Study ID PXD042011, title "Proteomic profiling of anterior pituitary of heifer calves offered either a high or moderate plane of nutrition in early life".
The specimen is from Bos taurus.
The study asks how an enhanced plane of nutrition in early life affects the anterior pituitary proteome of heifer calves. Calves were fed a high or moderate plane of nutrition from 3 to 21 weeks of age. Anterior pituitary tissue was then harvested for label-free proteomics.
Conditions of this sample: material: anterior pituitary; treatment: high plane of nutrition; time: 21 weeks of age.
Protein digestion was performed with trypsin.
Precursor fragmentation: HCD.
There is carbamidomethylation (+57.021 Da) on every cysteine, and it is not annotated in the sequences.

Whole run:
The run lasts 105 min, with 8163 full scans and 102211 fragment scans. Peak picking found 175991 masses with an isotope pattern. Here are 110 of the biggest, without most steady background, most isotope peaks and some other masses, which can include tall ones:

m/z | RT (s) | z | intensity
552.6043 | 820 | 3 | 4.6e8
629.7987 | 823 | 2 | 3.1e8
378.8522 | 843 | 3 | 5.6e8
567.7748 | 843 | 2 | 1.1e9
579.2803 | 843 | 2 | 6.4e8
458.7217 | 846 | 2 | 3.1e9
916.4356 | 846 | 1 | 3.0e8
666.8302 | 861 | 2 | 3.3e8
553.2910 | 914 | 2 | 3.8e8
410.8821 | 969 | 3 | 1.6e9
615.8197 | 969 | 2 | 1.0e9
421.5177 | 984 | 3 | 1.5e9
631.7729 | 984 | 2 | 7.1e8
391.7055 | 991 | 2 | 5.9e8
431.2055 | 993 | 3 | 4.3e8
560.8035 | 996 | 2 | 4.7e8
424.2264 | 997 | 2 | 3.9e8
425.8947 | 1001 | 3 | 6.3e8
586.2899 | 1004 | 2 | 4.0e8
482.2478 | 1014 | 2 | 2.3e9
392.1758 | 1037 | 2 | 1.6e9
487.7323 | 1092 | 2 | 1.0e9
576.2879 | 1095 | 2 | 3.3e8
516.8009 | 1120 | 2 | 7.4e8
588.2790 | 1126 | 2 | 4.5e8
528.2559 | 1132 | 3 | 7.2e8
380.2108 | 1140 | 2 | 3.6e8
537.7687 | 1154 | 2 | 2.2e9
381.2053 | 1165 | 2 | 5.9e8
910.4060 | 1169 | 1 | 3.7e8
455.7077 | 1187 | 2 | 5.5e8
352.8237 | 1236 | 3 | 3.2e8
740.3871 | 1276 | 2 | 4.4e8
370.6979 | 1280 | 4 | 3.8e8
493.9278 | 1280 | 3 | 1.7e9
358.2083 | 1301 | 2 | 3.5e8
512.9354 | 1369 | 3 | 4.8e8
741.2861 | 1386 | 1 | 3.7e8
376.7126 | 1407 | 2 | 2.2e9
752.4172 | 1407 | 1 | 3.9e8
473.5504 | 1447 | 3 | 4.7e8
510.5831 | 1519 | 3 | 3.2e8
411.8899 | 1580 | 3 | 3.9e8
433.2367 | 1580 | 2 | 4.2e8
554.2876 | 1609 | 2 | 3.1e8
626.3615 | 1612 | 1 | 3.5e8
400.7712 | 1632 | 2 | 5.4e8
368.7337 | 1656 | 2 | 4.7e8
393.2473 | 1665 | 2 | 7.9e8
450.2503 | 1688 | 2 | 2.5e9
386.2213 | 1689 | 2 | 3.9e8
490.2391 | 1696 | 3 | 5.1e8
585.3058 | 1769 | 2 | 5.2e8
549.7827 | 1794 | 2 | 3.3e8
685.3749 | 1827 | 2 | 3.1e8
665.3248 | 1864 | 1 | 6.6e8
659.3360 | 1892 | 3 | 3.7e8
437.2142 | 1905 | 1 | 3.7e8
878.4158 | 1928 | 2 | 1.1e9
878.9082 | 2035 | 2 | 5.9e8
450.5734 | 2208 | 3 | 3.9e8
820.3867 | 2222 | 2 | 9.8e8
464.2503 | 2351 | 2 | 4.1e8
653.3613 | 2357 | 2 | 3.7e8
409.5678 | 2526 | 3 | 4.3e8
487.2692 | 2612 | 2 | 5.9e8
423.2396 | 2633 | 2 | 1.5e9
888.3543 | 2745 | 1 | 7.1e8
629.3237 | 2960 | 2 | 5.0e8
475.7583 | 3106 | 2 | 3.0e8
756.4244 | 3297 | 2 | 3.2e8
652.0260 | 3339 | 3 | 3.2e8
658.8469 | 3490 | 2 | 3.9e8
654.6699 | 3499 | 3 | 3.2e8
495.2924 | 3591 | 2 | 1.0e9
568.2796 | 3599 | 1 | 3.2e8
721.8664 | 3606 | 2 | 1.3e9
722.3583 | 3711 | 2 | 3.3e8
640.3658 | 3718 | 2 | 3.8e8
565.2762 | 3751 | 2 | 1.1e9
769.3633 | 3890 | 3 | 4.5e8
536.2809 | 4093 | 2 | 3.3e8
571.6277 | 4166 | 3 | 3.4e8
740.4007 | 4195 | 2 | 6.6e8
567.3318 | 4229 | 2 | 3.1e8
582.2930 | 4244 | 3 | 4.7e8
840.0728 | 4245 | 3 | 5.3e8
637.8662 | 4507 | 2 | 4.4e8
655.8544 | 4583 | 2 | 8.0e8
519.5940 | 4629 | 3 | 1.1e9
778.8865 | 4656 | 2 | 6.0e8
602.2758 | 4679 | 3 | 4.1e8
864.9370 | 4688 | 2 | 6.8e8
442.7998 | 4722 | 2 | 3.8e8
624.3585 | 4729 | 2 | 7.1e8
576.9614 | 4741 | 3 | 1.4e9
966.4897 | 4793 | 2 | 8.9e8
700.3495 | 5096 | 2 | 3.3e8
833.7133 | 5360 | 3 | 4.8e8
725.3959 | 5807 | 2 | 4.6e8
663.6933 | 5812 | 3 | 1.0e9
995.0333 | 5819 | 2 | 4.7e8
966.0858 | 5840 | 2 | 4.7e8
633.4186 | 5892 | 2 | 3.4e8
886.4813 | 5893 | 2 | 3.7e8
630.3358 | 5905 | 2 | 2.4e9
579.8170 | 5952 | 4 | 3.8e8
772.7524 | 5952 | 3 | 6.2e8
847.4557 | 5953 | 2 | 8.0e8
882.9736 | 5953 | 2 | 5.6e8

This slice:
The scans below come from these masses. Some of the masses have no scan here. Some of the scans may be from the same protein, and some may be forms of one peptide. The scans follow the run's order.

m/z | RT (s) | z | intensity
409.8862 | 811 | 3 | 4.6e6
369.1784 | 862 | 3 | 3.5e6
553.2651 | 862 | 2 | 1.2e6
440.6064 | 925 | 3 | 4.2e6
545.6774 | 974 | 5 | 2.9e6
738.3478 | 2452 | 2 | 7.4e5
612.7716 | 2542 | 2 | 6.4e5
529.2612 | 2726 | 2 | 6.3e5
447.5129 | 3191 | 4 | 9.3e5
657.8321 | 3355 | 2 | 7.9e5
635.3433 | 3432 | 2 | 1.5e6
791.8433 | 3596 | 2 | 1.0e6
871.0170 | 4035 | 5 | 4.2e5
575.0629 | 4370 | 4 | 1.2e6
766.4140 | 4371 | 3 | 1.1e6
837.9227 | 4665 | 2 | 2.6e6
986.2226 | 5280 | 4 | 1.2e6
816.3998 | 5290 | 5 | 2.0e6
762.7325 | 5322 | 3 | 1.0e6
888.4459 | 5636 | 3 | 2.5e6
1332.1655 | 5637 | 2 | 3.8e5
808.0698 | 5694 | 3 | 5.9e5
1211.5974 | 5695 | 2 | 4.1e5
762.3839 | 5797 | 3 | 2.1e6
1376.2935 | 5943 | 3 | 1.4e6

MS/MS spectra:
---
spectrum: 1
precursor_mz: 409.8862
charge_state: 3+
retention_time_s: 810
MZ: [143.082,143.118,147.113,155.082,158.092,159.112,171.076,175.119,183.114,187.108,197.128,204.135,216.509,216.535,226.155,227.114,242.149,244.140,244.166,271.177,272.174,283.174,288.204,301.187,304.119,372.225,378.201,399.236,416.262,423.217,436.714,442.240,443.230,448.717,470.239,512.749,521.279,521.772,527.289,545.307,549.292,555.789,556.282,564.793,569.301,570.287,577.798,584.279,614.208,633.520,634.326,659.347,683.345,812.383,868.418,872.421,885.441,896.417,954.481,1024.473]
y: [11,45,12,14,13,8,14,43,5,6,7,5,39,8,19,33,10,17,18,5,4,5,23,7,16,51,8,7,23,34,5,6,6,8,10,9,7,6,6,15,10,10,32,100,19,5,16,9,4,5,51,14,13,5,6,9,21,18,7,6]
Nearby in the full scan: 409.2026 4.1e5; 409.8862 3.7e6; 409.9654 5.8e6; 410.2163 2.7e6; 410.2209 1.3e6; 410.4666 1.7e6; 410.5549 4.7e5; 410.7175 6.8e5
Assignment: VSRPENEQLR, probability 0.99
From: Protein LSM14 homolog A (LSM14A, Q3MHF8)
Peaks accounted for: 158.09 y1-NH3, 159.11 a2, 175.12 y1, 187.11 b2, 242.15 internal QL, 244.14 internal SR, 271.18 y2-NH3, 288.20 y2, 399.24 y3-NH3, 416.26 y3, 443.23 y7^2, 470.24 internal SRPE, 521.28 y8^2, 527.29 y4-H2O, 545.31 y4, 555.79 y9-H2O^2, 556.28 y9-NH3^2, 564.79 y9^2, 569.30 b5, 659.35 y5, 683.35 b6, 812.38 b7, 868.42 y7-NH3, 885.44 y7

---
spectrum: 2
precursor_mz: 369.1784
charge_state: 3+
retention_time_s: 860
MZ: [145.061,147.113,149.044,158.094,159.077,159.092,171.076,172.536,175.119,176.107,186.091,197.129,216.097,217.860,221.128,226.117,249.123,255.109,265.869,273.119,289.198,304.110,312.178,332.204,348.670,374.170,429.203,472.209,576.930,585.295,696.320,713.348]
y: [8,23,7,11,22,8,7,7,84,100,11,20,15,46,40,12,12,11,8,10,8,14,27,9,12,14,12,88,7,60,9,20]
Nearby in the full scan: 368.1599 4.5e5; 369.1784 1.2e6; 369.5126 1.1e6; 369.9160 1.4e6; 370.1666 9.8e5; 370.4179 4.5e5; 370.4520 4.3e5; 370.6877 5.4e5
Assignment: FTGSQICHR, probability 0.99
From: Cytochrome b-c1 complex subunit 1, mitochondrial (UQCRC1, P31800)
Peaks accounted for: 145.06 internal GS, 158.09 y1-NH3, 159.08 internal TG, 175.12 y1, 216.10 internal SQ, 221.13 a2, 249.12 b2, 255.11 internal GSQ-H2O, 273.12 internal GSQ, 312.18 y2, 348.67 y5-NH3^2, 429.20 y7^2, 472.21 y3, 585.30 y4, 696.32 y5-NH3, 713.35 y5

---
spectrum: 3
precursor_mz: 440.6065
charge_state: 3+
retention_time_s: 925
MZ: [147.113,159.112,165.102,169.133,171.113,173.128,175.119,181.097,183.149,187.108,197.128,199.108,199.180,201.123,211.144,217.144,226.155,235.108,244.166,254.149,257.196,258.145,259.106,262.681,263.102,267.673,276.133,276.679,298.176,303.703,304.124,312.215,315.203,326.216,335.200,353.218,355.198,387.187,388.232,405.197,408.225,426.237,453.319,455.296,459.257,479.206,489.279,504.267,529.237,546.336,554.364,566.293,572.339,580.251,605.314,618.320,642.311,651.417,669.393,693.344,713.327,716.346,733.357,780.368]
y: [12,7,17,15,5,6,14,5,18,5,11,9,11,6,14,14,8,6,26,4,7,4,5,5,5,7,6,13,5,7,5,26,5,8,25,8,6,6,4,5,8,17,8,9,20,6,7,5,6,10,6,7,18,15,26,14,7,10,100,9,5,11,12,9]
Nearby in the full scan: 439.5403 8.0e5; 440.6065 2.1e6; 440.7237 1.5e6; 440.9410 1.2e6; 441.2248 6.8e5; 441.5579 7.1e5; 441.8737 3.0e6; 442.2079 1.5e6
Assignment: KKPTPVPLSQPK, probability 0.99
From: Translocation protein SEC63 homolog (SEC63, A0AAA9TG38)
Peaks accounted for: 147.11 y1, 226.16 y2-H2O, 244.17 y2, 257.20 b2, 267.67 b5-H2O^2, 276.68 b5^2, 298.18 internal TPV, 326.22 b6^2, 335.20 y6^2, 355.20 y3-NH3, 426.24 internal PLSQ, 455.30 b4, 459.26 y4, 572.34 y5, 651.42 b6, 669.39 y6

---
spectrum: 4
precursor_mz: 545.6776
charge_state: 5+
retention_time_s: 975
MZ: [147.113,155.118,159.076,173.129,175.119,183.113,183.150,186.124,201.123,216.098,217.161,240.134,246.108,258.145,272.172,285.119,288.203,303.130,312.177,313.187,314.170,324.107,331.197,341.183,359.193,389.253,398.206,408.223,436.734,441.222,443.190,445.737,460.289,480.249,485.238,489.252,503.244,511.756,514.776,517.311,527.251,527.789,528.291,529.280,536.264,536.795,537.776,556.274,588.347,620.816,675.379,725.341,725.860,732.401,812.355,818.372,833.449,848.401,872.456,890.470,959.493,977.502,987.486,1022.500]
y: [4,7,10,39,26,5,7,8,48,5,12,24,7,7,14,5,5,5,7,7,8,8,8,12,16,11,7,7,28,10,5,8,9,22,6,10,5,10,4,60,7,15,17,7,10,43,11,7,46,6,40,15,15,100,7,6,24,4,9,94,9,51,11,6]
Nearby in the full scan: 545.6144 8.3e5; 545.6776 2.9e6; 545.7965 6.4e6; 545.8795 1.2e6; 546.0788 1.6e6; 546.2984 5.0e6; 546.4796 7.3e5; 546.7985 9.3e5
Assignment: RS[Phospho]PVSTRPLPSTSQKPIENQEHR, probability 0.65
From: Protein LSM14 homolog A (LSM14A, Q3MHF8), if the peptide is right
Peaks accounted for: 175.12 y1, 312.18 y2, 324.11 b2, 441.22 y3, 503.24 y8-NH3^2, 511.76 y8^2, 537.78 b9^2, 620.82 b11-H2O^2, 812.36 y6, 1022.50 y8

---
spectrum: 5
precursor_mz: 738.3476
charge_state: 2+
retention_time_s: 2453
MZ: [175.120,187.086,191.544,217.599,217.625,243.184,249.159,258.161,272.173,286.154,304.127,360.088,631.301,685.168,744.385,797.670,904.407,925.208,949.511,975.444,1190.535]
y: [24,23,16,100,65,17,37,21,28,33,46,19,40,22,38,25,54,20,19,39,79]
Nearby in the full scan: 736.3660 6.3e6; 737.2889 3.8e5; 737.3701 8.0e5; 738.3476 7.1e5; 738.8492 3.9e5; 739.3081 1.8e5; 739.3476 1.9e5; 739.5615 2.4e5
Assignment: VWSQACLGACAPR, probability 0.99
From: Xylulose kinase (XYLB, Q3SYZ6)
Peaks accounted for: 175.12 y1, 258.16 a2, 272.17 y2, 286.15 b2, 631.30 y6, 744.39 y7, 904.41 y8, 975.44 y9, 1190.54 y11

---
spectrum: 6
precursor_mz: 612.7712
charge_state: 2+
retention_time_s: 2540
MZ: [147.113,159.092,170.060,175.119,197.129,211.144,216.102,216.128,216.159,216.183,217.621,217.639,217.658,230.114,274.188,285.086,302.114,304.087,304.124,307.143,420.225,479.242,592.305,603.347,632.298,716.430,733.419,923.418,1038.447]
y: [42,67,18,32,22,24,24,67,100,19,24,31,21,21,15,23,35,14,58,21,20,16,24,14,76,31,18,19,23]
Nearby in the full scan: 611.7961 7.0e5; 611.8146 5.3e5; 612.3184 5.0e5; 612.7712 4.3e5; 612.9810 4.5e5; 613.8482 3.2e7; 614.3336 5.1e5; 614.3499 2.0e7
Assignment: WDYQPDICK, probability 0.99
From: E3 ubiquitin-protein ligase RNF113A (RNF113A, Q67ER4)
Peaks accounted for: 147.11 y1, 159.09 immonium W, 302.11 b2, 307.14 y2, 420.23 y3, 632.30 y5, 923.42 y7, 1038.45 y8

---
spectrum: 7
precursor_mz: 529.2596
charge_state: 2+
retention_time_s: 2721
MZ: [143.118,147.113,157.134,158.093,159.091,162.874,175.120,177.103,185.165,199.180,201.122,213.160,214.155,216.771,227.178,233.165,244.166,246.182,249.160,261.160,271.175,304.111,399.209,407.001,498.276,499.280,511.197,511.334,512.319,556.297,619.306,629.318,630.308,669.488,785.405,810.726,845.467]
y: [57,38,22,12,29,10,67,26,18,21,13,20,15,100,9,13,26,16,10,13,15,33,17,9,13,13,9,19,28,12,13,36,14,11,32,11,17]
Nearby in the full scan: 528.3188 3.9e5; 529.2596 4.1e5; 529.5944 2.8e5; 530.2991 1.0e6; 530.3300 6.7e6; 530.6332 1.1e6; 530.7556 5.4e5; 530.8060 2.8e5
Assignment: no peptide assigned

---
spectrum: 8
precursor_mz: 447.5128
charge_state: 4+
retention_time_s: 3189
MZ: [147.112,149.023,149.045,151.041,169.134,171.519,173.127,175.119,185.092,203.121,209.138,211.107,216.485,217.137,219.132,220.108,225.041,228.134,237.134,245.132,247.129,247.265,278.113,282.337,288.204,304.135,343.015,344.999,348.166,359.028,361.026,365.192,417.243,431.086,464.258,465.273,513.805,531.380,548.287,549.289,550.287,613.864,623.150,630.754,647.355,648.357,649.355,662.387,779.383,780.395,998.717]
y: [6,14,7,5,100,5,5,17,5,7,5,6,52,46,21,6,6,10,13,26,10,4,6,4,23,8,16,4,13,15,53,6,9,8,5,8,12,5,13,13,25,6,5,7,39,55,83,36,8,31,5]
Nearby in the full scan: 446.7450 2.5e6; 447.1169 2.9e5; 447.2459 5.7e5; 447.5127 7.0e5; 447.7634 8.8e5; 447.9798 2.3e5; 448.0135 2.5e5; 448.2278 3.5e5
Assignment: VQVHPSLPTSLLRPSR, probability 0.90
From: POM121 transmembrane nucleoporin C (POM121C, E1BG57)
Peaks accounted for: 175.12 y1, 211.11 b2-NH3, 228.13 b2, 464.26 b4, 465.27 y8^2, 513.81 y9^2, 613.86 y11^2, 648.36 b6, 662.39 y12^2

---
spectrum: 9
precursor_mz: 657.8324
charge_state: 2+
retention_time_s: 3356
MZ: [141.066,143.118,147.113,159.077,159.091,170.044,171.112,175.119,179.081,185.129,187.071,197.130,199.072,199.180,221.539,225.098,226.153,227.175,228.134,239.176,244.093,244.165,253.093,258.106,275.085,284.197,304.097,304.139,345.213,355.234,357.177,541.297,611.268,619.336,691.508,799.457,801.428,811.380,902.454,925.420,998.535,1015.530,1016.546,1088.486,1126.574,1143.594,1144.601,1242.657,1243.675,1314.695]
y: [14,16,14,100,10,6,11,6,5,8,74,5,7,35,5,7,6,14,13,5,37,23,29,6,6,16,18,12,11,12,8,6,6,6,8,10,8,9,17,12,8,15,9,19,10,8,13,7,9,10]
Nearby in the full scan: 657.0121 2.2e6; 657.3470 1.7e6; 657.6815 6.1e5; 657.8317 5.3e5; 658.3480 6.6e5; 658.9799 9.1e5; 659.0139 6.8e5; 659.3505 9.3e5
Assignment: ILYNSLDDSFK, probability 0.99
From: S1 RNA-binding domain-containing protein 1 (SRBD1, G3N3X2)
Peaks accounted for: 147.11 y1, 199.18 a2, 227.18 b2, 611.27 y5, 811.38 y7, 925.42 y8, 1088.49 y9

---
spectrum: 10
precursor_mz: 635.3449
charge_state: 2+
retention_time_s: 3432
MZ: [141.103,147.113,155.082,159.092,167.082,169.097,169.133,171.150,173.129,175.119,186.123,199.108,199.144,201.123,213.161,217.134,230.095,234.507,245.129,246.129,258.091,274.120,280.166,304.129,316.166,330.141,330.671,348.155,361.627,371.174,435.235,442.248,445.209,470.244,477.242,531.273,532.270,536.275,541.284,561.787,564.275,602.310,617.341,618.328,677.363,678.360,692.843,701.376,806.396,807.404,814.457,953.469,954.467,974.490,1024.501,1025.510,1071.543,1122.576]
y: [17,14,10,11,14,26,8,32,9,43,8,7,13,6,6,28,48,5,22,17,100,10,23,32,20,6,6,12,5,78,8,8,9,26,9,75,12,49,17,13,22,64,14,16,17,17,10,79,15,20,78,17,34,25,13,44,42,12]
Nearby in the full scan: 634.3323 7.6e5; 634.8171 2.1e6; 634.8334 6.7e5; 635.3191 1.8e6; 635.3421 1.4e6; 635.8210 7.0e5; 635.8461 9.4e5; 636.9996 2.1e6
Assignment: VVPCLVAPMAGR, probability 0.99
From: Filamin B (FLNB, E1BKX7)
Peaks accounted for: 171.15 a2, 175.12 y1, 199.14 b2, 371.17 internal PCL, 470.24 internal VPCL, 531.27 y5, 536.28 y10^2, 541.28 internal PCLVA, 602.31 y6, 701.38 y7, 814.46 y8, 974.49 y9, 1071.54 y10
Likely also present: FPAFELSSSQR, 2+, precursor 634.82. Ions: 245.13 b2, 316.17 b3, 477.24 y4, 564.28 y5, 806.40 y7, 953.47 y8, 1024.50 y9

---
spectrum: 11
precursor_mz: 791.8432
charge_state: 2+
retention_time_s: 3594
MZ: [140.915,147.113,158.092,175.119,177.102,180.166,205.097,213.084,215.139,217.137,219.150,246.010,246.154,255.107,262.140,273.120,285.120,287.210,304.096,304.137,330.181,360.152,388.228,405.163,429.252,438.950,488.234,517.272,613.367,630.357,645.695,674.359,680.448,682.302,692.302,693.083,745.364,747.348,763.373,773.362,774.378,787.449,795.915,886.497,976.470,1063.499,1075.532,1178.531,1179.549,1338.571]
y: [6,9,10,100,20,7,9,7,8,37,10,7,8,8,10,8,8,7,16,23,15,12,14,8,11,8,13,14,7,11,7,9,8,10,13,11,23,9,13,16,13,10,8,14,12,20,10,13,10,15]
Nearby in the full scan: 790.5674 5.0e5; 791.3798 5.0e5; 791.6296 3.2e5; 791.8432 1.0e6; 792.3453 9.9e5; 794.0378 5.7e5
Assignment: MLCDSWCIEAAAR, probability 0.99
From: Very long-chain specific acyl-CoA dehydrogenase, mitochondrial (ACADVL, P48818)
Peaks accounted for: 158.09 y1-NH3, 175.12 y1, 217.14 a2, 246.15 y2, 388.23 y4, 405.16 b3, 517.27 y5, 630.36 y6, 773.36 y7-NH3, 976.47 y8, 1063.50 y9, 1178.53 y10, 1338.57 y11

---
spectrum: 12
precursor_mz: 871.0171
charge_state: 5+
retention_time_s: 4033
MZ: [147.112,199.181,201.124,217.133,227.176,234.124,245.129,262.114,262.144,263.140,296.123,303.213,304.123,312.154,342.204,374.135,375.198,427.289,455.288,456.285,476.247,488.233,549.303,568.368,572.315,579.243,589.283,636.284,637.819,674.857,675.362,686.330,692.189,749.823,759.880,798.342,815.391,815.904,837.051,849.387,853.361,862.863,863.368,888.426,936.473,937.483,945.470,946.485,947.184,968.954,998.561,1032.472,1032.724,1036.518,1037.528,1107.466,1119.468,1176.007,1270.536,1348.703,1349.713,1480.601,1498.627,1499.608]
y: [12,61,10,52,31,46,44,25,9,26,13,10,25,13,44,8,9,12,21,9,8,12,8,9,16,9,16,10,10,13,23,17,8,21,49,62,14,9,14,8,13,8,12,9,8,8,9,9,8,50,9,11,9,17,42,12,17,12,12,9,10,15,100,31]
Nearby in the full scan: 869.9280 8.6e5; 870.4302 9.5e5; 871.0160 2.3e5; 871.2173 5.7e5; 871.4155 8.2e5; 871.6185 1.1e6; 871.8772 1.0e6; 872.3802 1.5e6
Assignment: unassigned

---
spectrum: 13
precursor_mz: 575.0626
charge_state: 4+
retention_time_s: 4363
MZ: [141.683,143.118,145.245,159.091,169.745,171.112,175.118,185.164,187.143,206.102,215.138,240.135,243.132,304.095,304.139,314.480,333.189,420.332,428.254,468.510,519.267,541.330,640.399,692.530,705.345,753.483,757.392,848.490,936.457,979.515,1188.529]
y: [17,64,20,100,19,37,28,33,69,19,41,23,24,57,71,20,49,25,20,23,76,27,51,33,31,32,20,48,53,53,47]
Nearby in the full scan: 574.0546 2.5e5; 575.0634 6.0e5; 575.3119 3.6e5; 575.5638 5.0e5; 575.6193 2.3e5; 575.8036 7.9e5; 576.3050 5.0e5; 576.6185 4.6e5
Assignment: KGEILVIVEKPEEQWWSAR, probability 0.99
From: Crk-like protein (CRKL, A0AAA9RVE1)
Peaks accounted for: 159.09 immonium W, 175.12 y1, 333.19 y3, 428.25 b4, 519.27 y4, 541.33 b5, 640.40 b6, 705.35 y5, 753.48 b7, 1188.53 y9

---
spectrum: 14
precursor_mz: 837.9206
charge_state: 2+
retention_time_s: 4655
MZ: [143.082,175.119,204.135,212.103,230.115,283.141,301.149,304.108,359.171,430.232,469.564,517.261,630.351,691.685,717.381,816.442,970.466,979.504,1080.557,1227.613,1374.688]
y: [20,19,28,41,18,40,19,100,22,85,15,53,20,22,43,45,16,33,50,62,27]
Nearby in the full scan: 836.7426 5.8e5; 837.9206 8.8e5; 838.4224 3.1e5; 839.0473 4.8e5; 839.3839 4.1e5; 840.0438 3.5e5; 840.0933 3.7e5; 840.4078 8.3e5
Assignment: AASAFFTYVSLSPEGK, probability 0.99
From: palmitoyl-CoA hydrolase (ACOT7, A0AAA9SWP3)
Peaks accounted for: 143.08 b2, 204.14 y2, 212.10 b3-H2O, 230.12 b3, 283.14 b4-H2O, 301.15 b4, 430.23 y4, 517.26 y5, 630.35 y6, 717.38 y7, 816.44 y8, 979.50 y9, 1080.56 y10, 1227.61 y11, 1374.69 y12

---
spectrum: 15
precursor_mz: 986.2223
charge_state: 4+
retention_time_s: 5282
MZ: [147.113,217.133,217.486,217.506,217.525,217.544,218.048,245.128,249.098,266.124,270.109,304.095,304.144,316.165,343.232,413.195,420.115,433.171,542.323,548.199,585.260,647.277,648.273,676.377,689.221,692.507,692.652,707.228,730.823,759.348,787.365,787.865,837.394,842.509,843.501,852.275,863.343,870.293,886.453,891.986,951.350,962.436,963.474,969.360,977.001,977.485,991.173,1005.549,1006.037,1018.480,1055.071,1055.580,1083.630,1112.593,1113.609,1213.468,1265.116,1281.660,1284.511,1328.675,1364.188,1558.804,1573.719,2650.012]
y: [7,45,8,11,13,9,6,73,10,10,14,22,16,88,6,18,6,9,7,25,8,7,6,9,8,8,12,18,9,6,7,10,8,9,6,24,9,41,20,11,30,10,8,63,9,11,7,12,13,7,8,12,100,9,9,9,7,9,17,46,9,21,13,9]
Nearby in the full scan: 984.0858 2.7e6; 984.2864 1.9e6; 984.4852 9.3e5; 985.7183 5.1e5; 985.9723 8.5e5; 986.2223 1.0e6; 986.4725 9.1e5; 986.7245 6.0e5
Assignment: DGSCSAEYVPFAPGDYDVNITYGGAHIPGSPFRVPVK at M+2, probability 0.90
From: Filamin B (FLNB, E1BKX7)
Peaks accounted for: 147.11 y1, 217.13 internal PF-CO, 245.13 internal PF, 266.12 internal GAH, 270.11 internal PGD, 316.17 internal PFA, 343.23 y3, 420.12 b4, 433.17 internal PGDY, 542.32 y10^2, 548.20 internal PGDYD, 689.22 b7-H2O, 707.23 b7, 842.51 y7, 852.28 b8-H2O, 870.29 b8, 891.99 y17^2, 951.35 b9-H2O, 969.36 b9, 991.17 y28^3, 1005.55 y19^2, 1055.07 y20^2, 1055.58 y20^2 iso1, 1083.63 y10, 1112.59 y21^2, 1213.47 b11, 1284.51 b12, 1328.68 y25^2, 1364.19 y26^2

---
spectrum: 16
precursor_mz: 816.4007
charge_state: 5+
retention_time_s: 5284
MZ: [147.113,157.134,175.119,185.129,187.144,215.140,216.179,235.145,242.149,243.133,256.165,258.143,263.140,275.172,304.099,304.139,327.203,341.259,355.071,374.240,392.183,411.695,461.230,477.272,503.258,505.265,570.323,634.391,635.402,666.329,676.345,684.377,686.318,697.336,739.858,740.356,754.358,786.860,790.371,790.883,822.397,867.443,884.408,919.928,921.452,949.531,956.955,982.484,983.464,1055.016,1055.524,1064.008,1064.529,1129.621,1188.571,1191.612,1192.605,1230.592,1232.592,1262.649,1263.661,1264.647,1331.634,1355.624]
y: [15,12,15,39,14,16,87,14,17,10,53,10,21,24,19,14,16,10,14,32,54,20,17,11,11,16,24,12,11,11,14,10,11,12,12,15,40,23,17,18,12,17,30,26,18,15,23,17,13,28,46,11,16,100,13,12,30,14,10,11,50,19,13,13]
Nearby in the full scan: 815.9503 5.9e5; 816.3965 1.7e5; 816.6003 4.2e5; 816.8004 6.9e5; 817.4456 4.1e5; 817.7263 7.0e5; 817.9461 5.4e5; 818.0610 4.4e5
Assignment: DDRLGQHVPTLHPTSEELTIAGMTFTTFDLGGHEQAR, probability 0.90
From: Small COPII coat GTPase SAR1A (SAR1A, Q3T0D7)
Peaks accounted for: 175.12 y1, 242.15 internal IAG, 411.70 b7^2, 461.23 b8^2, 503.26 y4, 666.33 y12^2, 676.35 b12-H2O^2, 697.34 y6, 739.86 y13^2, 740.36 y13^2 iso1, 754.36 y7, 790.37 y14^2, 867.44 y8, 884.41 y16^2, 919.93 y17^2, 921.45 b8, 956.96 b17^2, 1055.02 b19-H2O^2, 1055.52 b19-NH3^2, 1230.59 y11, 1331.63 y12
Likely also present: LAALADQWQFLVQK, 2+, precursor 815.95. Ions: 147.11 y1, 185.13 b2, 256.17 b3, 275.17 y2, 374.24 y3, 634.39 y5, 1191.61 y9, 1262.65 y10

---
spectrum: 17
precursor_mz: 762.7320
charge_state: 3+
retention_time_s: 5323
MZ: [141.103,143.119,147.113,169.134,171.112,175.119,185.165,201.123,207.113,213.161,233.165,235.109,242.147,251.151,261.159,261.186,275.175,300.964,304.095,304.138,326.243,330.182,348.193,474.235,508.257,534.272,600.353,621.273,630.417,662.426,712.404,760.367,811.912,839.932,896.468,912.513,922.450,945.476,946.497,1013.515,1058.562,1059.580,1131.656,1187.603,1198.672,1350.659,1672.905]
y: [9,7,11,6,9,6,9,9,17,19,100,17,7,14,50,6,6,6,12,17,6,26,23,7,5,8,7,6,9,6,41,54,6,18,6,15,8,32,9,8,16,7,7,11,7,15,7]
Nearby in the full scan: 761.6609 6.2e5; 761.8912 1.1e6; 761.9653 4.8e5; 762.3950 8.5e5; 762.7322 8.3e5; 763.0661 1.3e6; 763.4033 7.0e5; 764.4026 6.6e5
Assignment: FLSFIGGTLYEIGKPEMQQK, probability 0.99
From: S1 RNA-binding domain-containing protein 1 (SRBD1, G3N3X2)
Peaks accounted for: 143.12 internal IG-CO, 147.11 y1, 171.11 internal IG, 201.12 internal LS, 207.11 internal SF-CO, 233.17 a2, 235.11 internal SF, 261.16 b2, 275.18 y2, 330.18 b3-H2O, 348.19 b3, 534.27 y4, 760.37 y6, 839.93 y15^2, 896.47 y16^2, 945.48 y8, 1013.52 y18^2, 1058.56 y9, 1187.60 y10, 1350.66 y11

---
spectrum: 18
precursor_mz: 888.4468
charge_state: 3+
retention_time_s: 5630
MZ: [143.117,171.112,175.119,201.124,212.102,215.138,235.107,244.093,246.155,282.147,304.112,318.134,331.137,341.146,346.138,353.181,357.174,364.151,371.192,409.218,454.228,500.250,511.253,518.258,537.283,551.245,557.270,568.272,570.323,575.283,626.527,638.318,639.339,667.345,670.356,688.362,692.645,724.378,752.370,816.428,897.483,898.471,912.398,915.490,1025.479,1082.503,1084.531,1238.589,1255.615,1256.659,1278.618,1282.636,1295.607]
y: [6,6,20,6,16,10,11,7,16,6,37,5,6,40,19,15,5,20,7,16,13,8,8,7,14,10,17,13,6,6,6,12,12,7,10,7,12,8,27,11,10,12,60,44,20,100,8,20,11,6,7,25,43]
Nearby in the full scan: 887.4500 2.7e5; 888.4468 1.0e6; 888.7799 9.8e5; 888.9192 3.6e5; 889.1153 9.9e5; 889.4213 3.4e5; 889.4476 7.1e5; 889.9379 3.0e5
Assignment: ELGAFGLQVPNELGGVGLCNTQYAR, probability 0.99
From: Very long-chain specific acyl-CoA dehydrogenase, mitochondrial (ACADVL, P48818)
Peaks accounted for: 143.12 internal LG-CO, 171.11 internal LG, 175.12 y1, 212.10 internal PN, 215.14 a2, 235.11 internal YA, 244.09 internal NE, 246.16 y2, 282.15 b3-H2O, 341.15 internal PNE, 353.18 b4-H2O, 357.17 internal NEL, 371.19 b4, 409.22 y3, 454.23 internal PNEL, 500.25 b5-H2O, 511.25 internal PNELG, 518.26 b5, 537.28 y4, 557.27 b6-H2O, 568.27 internal PNELGG, 575.28 b6, 638.32 y5, 670.36 b7-H2O, 688.36 b7, 752.37 y6, 816.43 b8, 897.48 b9-H2O, 898.47 b9-NH3, 912.40 y7, 915.49 b9, 1025.48 y8, 1082.50 y9, 1238.59 y11, 1255.62 b12, 1295.61 y12

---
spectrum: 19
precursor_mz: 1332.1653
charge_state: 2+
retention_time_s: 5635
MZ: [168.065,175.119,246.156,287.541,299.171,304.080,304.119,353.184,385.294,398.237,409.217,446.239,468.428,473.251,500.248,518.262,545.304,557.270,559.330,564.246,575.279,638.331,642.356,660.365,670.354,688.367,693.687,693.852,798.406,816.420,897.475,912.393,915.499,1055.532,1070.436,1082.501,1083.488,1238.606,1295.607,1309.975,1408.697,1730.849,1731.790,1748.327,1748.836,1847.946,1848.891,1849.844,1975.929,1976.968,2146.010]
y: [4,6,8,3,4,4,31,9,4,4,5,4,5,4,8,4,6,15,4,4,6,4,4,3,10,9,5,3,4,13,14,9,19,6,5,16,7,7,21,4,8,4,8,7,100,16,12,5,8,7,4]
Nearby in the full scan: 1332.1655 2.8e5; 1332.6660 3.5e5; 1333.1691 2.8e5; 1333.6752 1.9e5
The same neutral mass as scan 18, at another charge and at about the same time. Shared peaks include scan 18's y1, y2, y3, y5, y7, y9, y11 and y12.
Assignment: ELGAFGLQVPNELGGVGLCNTQYAR, probability 0.99
From: Very long-chain specific acyl-CoA dehydrogenase, mitochondrial (ACADVL, P48818)
Peaks accounted for: 175.12 y1, 246.16 y2, 299.17 internal GLQ, 353.18 b4-H2O, 398.24 internal GLQV, 409.22 y3, 446.24 internal FGLQ, 500.25 b5-H2O, 518.26 b5, 557.27 b6-H2O, 575.28 b6, 638.33 y5, 670.35 b7-H2O, 688.37 b7, 798.41 b8-H2O, 816.42 b8, 897.48 b9-H2O, 912.39 y7, 915.50 b9, 1082.50 y9, 1238.61 y11, 1295.61 y12, 1408.70 y13, 1730.85 y16-H2O, 1731.79 y16-NH3, 1748.84 y16, 1975.93 y18

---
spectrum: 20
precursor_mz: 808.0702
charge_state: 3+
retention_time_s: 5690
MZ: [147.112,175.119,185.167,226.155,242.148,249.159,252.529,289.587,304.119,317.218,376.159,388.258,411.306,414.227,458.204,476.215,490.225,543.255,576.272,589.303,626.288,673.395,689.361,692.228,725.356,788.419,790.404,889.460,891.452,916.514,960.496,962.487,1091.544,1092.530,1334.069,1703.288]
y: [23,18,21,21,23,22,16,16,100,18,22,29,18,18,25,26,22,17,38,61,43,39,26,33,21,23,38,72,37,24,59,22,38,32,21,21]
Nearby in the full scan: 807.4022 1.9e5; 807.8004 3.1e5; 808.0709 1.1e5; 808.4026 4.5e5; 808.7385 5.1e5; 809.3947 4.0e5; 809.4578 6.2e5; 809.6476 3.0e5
Assignment: FGGVDIPNSPFTVMATDGEVAAVK, probability 0.90
From: Filamin B (FLNB, E1BKX7)
Peaks accounted for: 147.11 y1, 317.22 y3, 388.26 y4, 458.20 b5-H2O, 476.22 b5, 543.26 internal PNSPF, 589.30 b6, 673.40 y7, 788.42 y8, 889.46 y9, 960.50 y10, 1091.54 y11

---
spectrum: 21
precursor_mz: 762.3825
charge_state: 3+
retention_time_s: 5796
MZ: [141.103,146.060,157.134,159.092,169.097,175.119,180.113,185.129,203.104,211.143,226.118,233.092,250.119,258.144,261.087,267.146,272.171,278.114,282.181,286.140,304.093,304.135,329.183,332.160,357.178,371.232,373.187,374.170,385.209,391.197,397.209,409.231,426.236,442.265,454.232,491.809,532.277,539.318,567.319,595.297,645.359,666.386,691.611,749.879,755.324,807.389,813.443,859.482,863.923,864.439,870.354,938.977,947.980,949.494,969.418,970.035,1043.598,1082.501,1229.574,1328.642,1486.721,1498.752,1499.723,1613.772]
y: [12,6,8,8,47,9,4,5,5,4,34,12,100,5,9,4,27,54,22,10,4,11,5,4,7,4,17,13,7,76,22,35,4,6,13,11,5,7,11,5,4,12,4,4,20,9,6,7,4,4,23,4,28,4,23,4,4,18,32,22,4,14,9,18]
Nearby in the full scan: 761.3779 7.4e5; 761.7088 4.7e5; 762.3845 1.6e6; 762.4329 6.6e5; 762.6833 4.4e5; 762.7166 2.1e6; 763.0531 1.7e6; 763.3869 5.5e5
Assignment: NYLPAIN[Deamidated]GIVFLVDCADHPR, probability 0.99
From: Small COPII coat GTPase SAR1A (SAR1A, Q3T0D7)
Peaks accounted for: 141.10 internal PA-CO, 157.13 internal AI-CO, 169.10 internal PA, 175.12 y1, 185.13 internal AI, 211.14 internal LP, 250.12 a2, 261.09 b2-NH3, 272.17 y2, 278.11 b2, 282.18 internal LPA, 286.14 internal IN[Deamidated]G, 357.18 internal AIN[Deamidated]G, 373.19 b3-H2O, 374.17 b3-NH3, 385.21 internal N[Deamidated]GIV, 391.20 b3, 397.21 internal PAIN[Deamidated], 409.23 y3, 454.23 internal PAIN[Deamidated]G, 595.30 y5, 749.88 y13^2, 755.32 y6, 807.39 y14^2, 863.92 y15^2, 870.35 y7, 938.98 y17-H2O^2, 947.98 y17^2, 969.42 y8, 1082.50 y9, 1229.57 y10, 1328.64 y11, 1498.75 y13, 1613.77 y14

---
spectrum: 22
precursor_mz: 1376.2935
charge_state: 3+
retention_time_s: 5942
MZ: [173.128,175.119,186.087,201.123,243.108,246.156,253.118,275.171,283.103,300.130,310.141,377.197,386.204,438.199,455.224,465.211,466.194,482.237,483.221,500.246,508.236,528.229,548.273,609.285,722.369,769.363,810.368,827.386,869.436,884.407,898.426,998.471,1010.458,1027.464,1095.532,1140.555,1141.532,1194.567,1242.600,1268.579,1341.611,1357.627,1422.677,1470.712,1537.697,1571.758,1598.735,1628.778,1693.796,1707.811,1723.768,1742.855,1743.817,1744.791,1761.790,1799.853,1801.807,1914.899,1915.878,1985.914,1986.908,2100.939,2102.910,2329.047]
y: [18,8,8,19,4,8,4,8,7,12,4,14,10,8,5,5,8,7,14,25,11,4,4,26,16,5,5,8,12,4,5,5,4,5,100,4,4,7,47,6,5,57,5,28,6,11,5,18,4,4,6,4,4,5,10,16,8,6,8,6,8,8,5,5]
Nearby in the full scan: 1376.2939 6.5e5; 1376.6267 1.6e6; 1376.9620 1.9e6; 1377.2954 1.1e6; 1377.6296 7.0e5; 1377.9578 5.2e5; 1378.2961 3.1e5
Assignment: not identified

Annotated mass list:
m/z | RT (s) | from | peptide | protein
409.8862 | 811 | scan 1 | VSRPENEQLR | LSM14A
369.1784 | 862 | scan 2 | FTGSQICHR | UQCRC1
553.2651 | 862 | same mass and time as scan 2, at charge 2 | FTGSQICHR | UQCRC1
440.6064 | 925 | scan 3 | KKPTPVPLSQPK | SEC63
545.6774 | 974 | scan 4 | RS[Phospho]PVSTRPLPSTSQKPIENQEHR (uncertain) | LSM14A, if the peptide is right
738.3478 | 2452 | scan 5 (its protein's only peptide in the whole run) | VWSQACLGACAPR | XYLB (rests on one peptide)
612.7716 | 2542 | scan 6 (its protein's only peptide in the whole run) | WDYQPDICK | RNF113A (rests on one peptide)
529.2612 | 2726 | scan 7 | unlabelled | -
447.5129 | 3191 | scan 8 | VQVHPSLPTSLLRPSR | POM121C
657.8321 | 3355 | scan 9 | ILYNSLDDSFK | SRBD1
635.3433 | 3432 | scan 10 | VVPCLVAPMAGR | FLNB
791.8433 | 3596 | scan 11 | MLCDSWCIEAAAR | ACADVL
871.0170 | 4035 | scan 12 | unlabelled | -
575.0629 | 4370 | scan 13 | KGEILVIVEKPEEQWWSAR | CRKL
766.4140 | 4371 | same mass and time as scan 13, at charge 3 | KGEILVIVEKPEEQWWSAR | CRKL
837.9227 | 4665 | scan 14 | AASAFFTYVSLSPEGK | ACOT7
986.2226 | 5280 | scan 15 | DGSCSAEYVPFAPGDYDVNITYGGAHIPGSPFRVPVK at M+2 | FLNB
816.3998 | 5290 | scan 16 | DDRLGQHVPTLHPTSEELTIAGMTFTTFDLGGHEQAR | SAR1A
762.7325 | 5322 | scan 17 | FLSFIGGTLYEIGKPEMQQK | SRBD1
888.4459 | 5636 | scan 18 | ELGAFGLQVPNELGGVGLCNTQYAR | ACADVL
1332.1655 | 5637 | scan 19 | ELGAFGLQVPNELGGVGLCNTQYAR | ACADVL
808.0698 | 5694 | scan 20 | FGGVDIPNSPFTVMATDGEVAAVK | FLNB
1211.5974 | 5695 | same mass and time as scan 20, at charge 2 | FGGVDIPNSPFTVMATDGEVAAVK | FLNB
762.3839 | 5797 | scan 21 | NYLPAIN[Deamidated]GIVFLVDCADHPR | SAR1A
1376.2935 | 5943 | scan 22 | unlabelled | -

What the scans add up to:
- Scans 9 and 17: 2 peptides of S1 RNA-binding domain-containing protein 1 (SRBD1, G3N3X2). These scans cover residues 497-507 and 852-871 of its 1008 residues.
- Scans 10, 15 and 20: 3 peptides of Filamin B (FLNB, E1BKX7). These scans cover residues 988-999, 1380-1416 and 1721-1744 of its 2633 residues.
- Scans 11, 18 and 19: 2 peptides of Very long-chain specific acyl-CoA dehydrogenase, mitochondrial (ACADVL, P48818). These scans cover residues 138-162 and 601-613 of its 655 residues.
- Scans 16 and 21: 2 peptides of Small COPII coat GTPase SAR1A (SAR1A, Q3T0D7). These scans cover residues 47-83 and 88-107 of its 198 residues.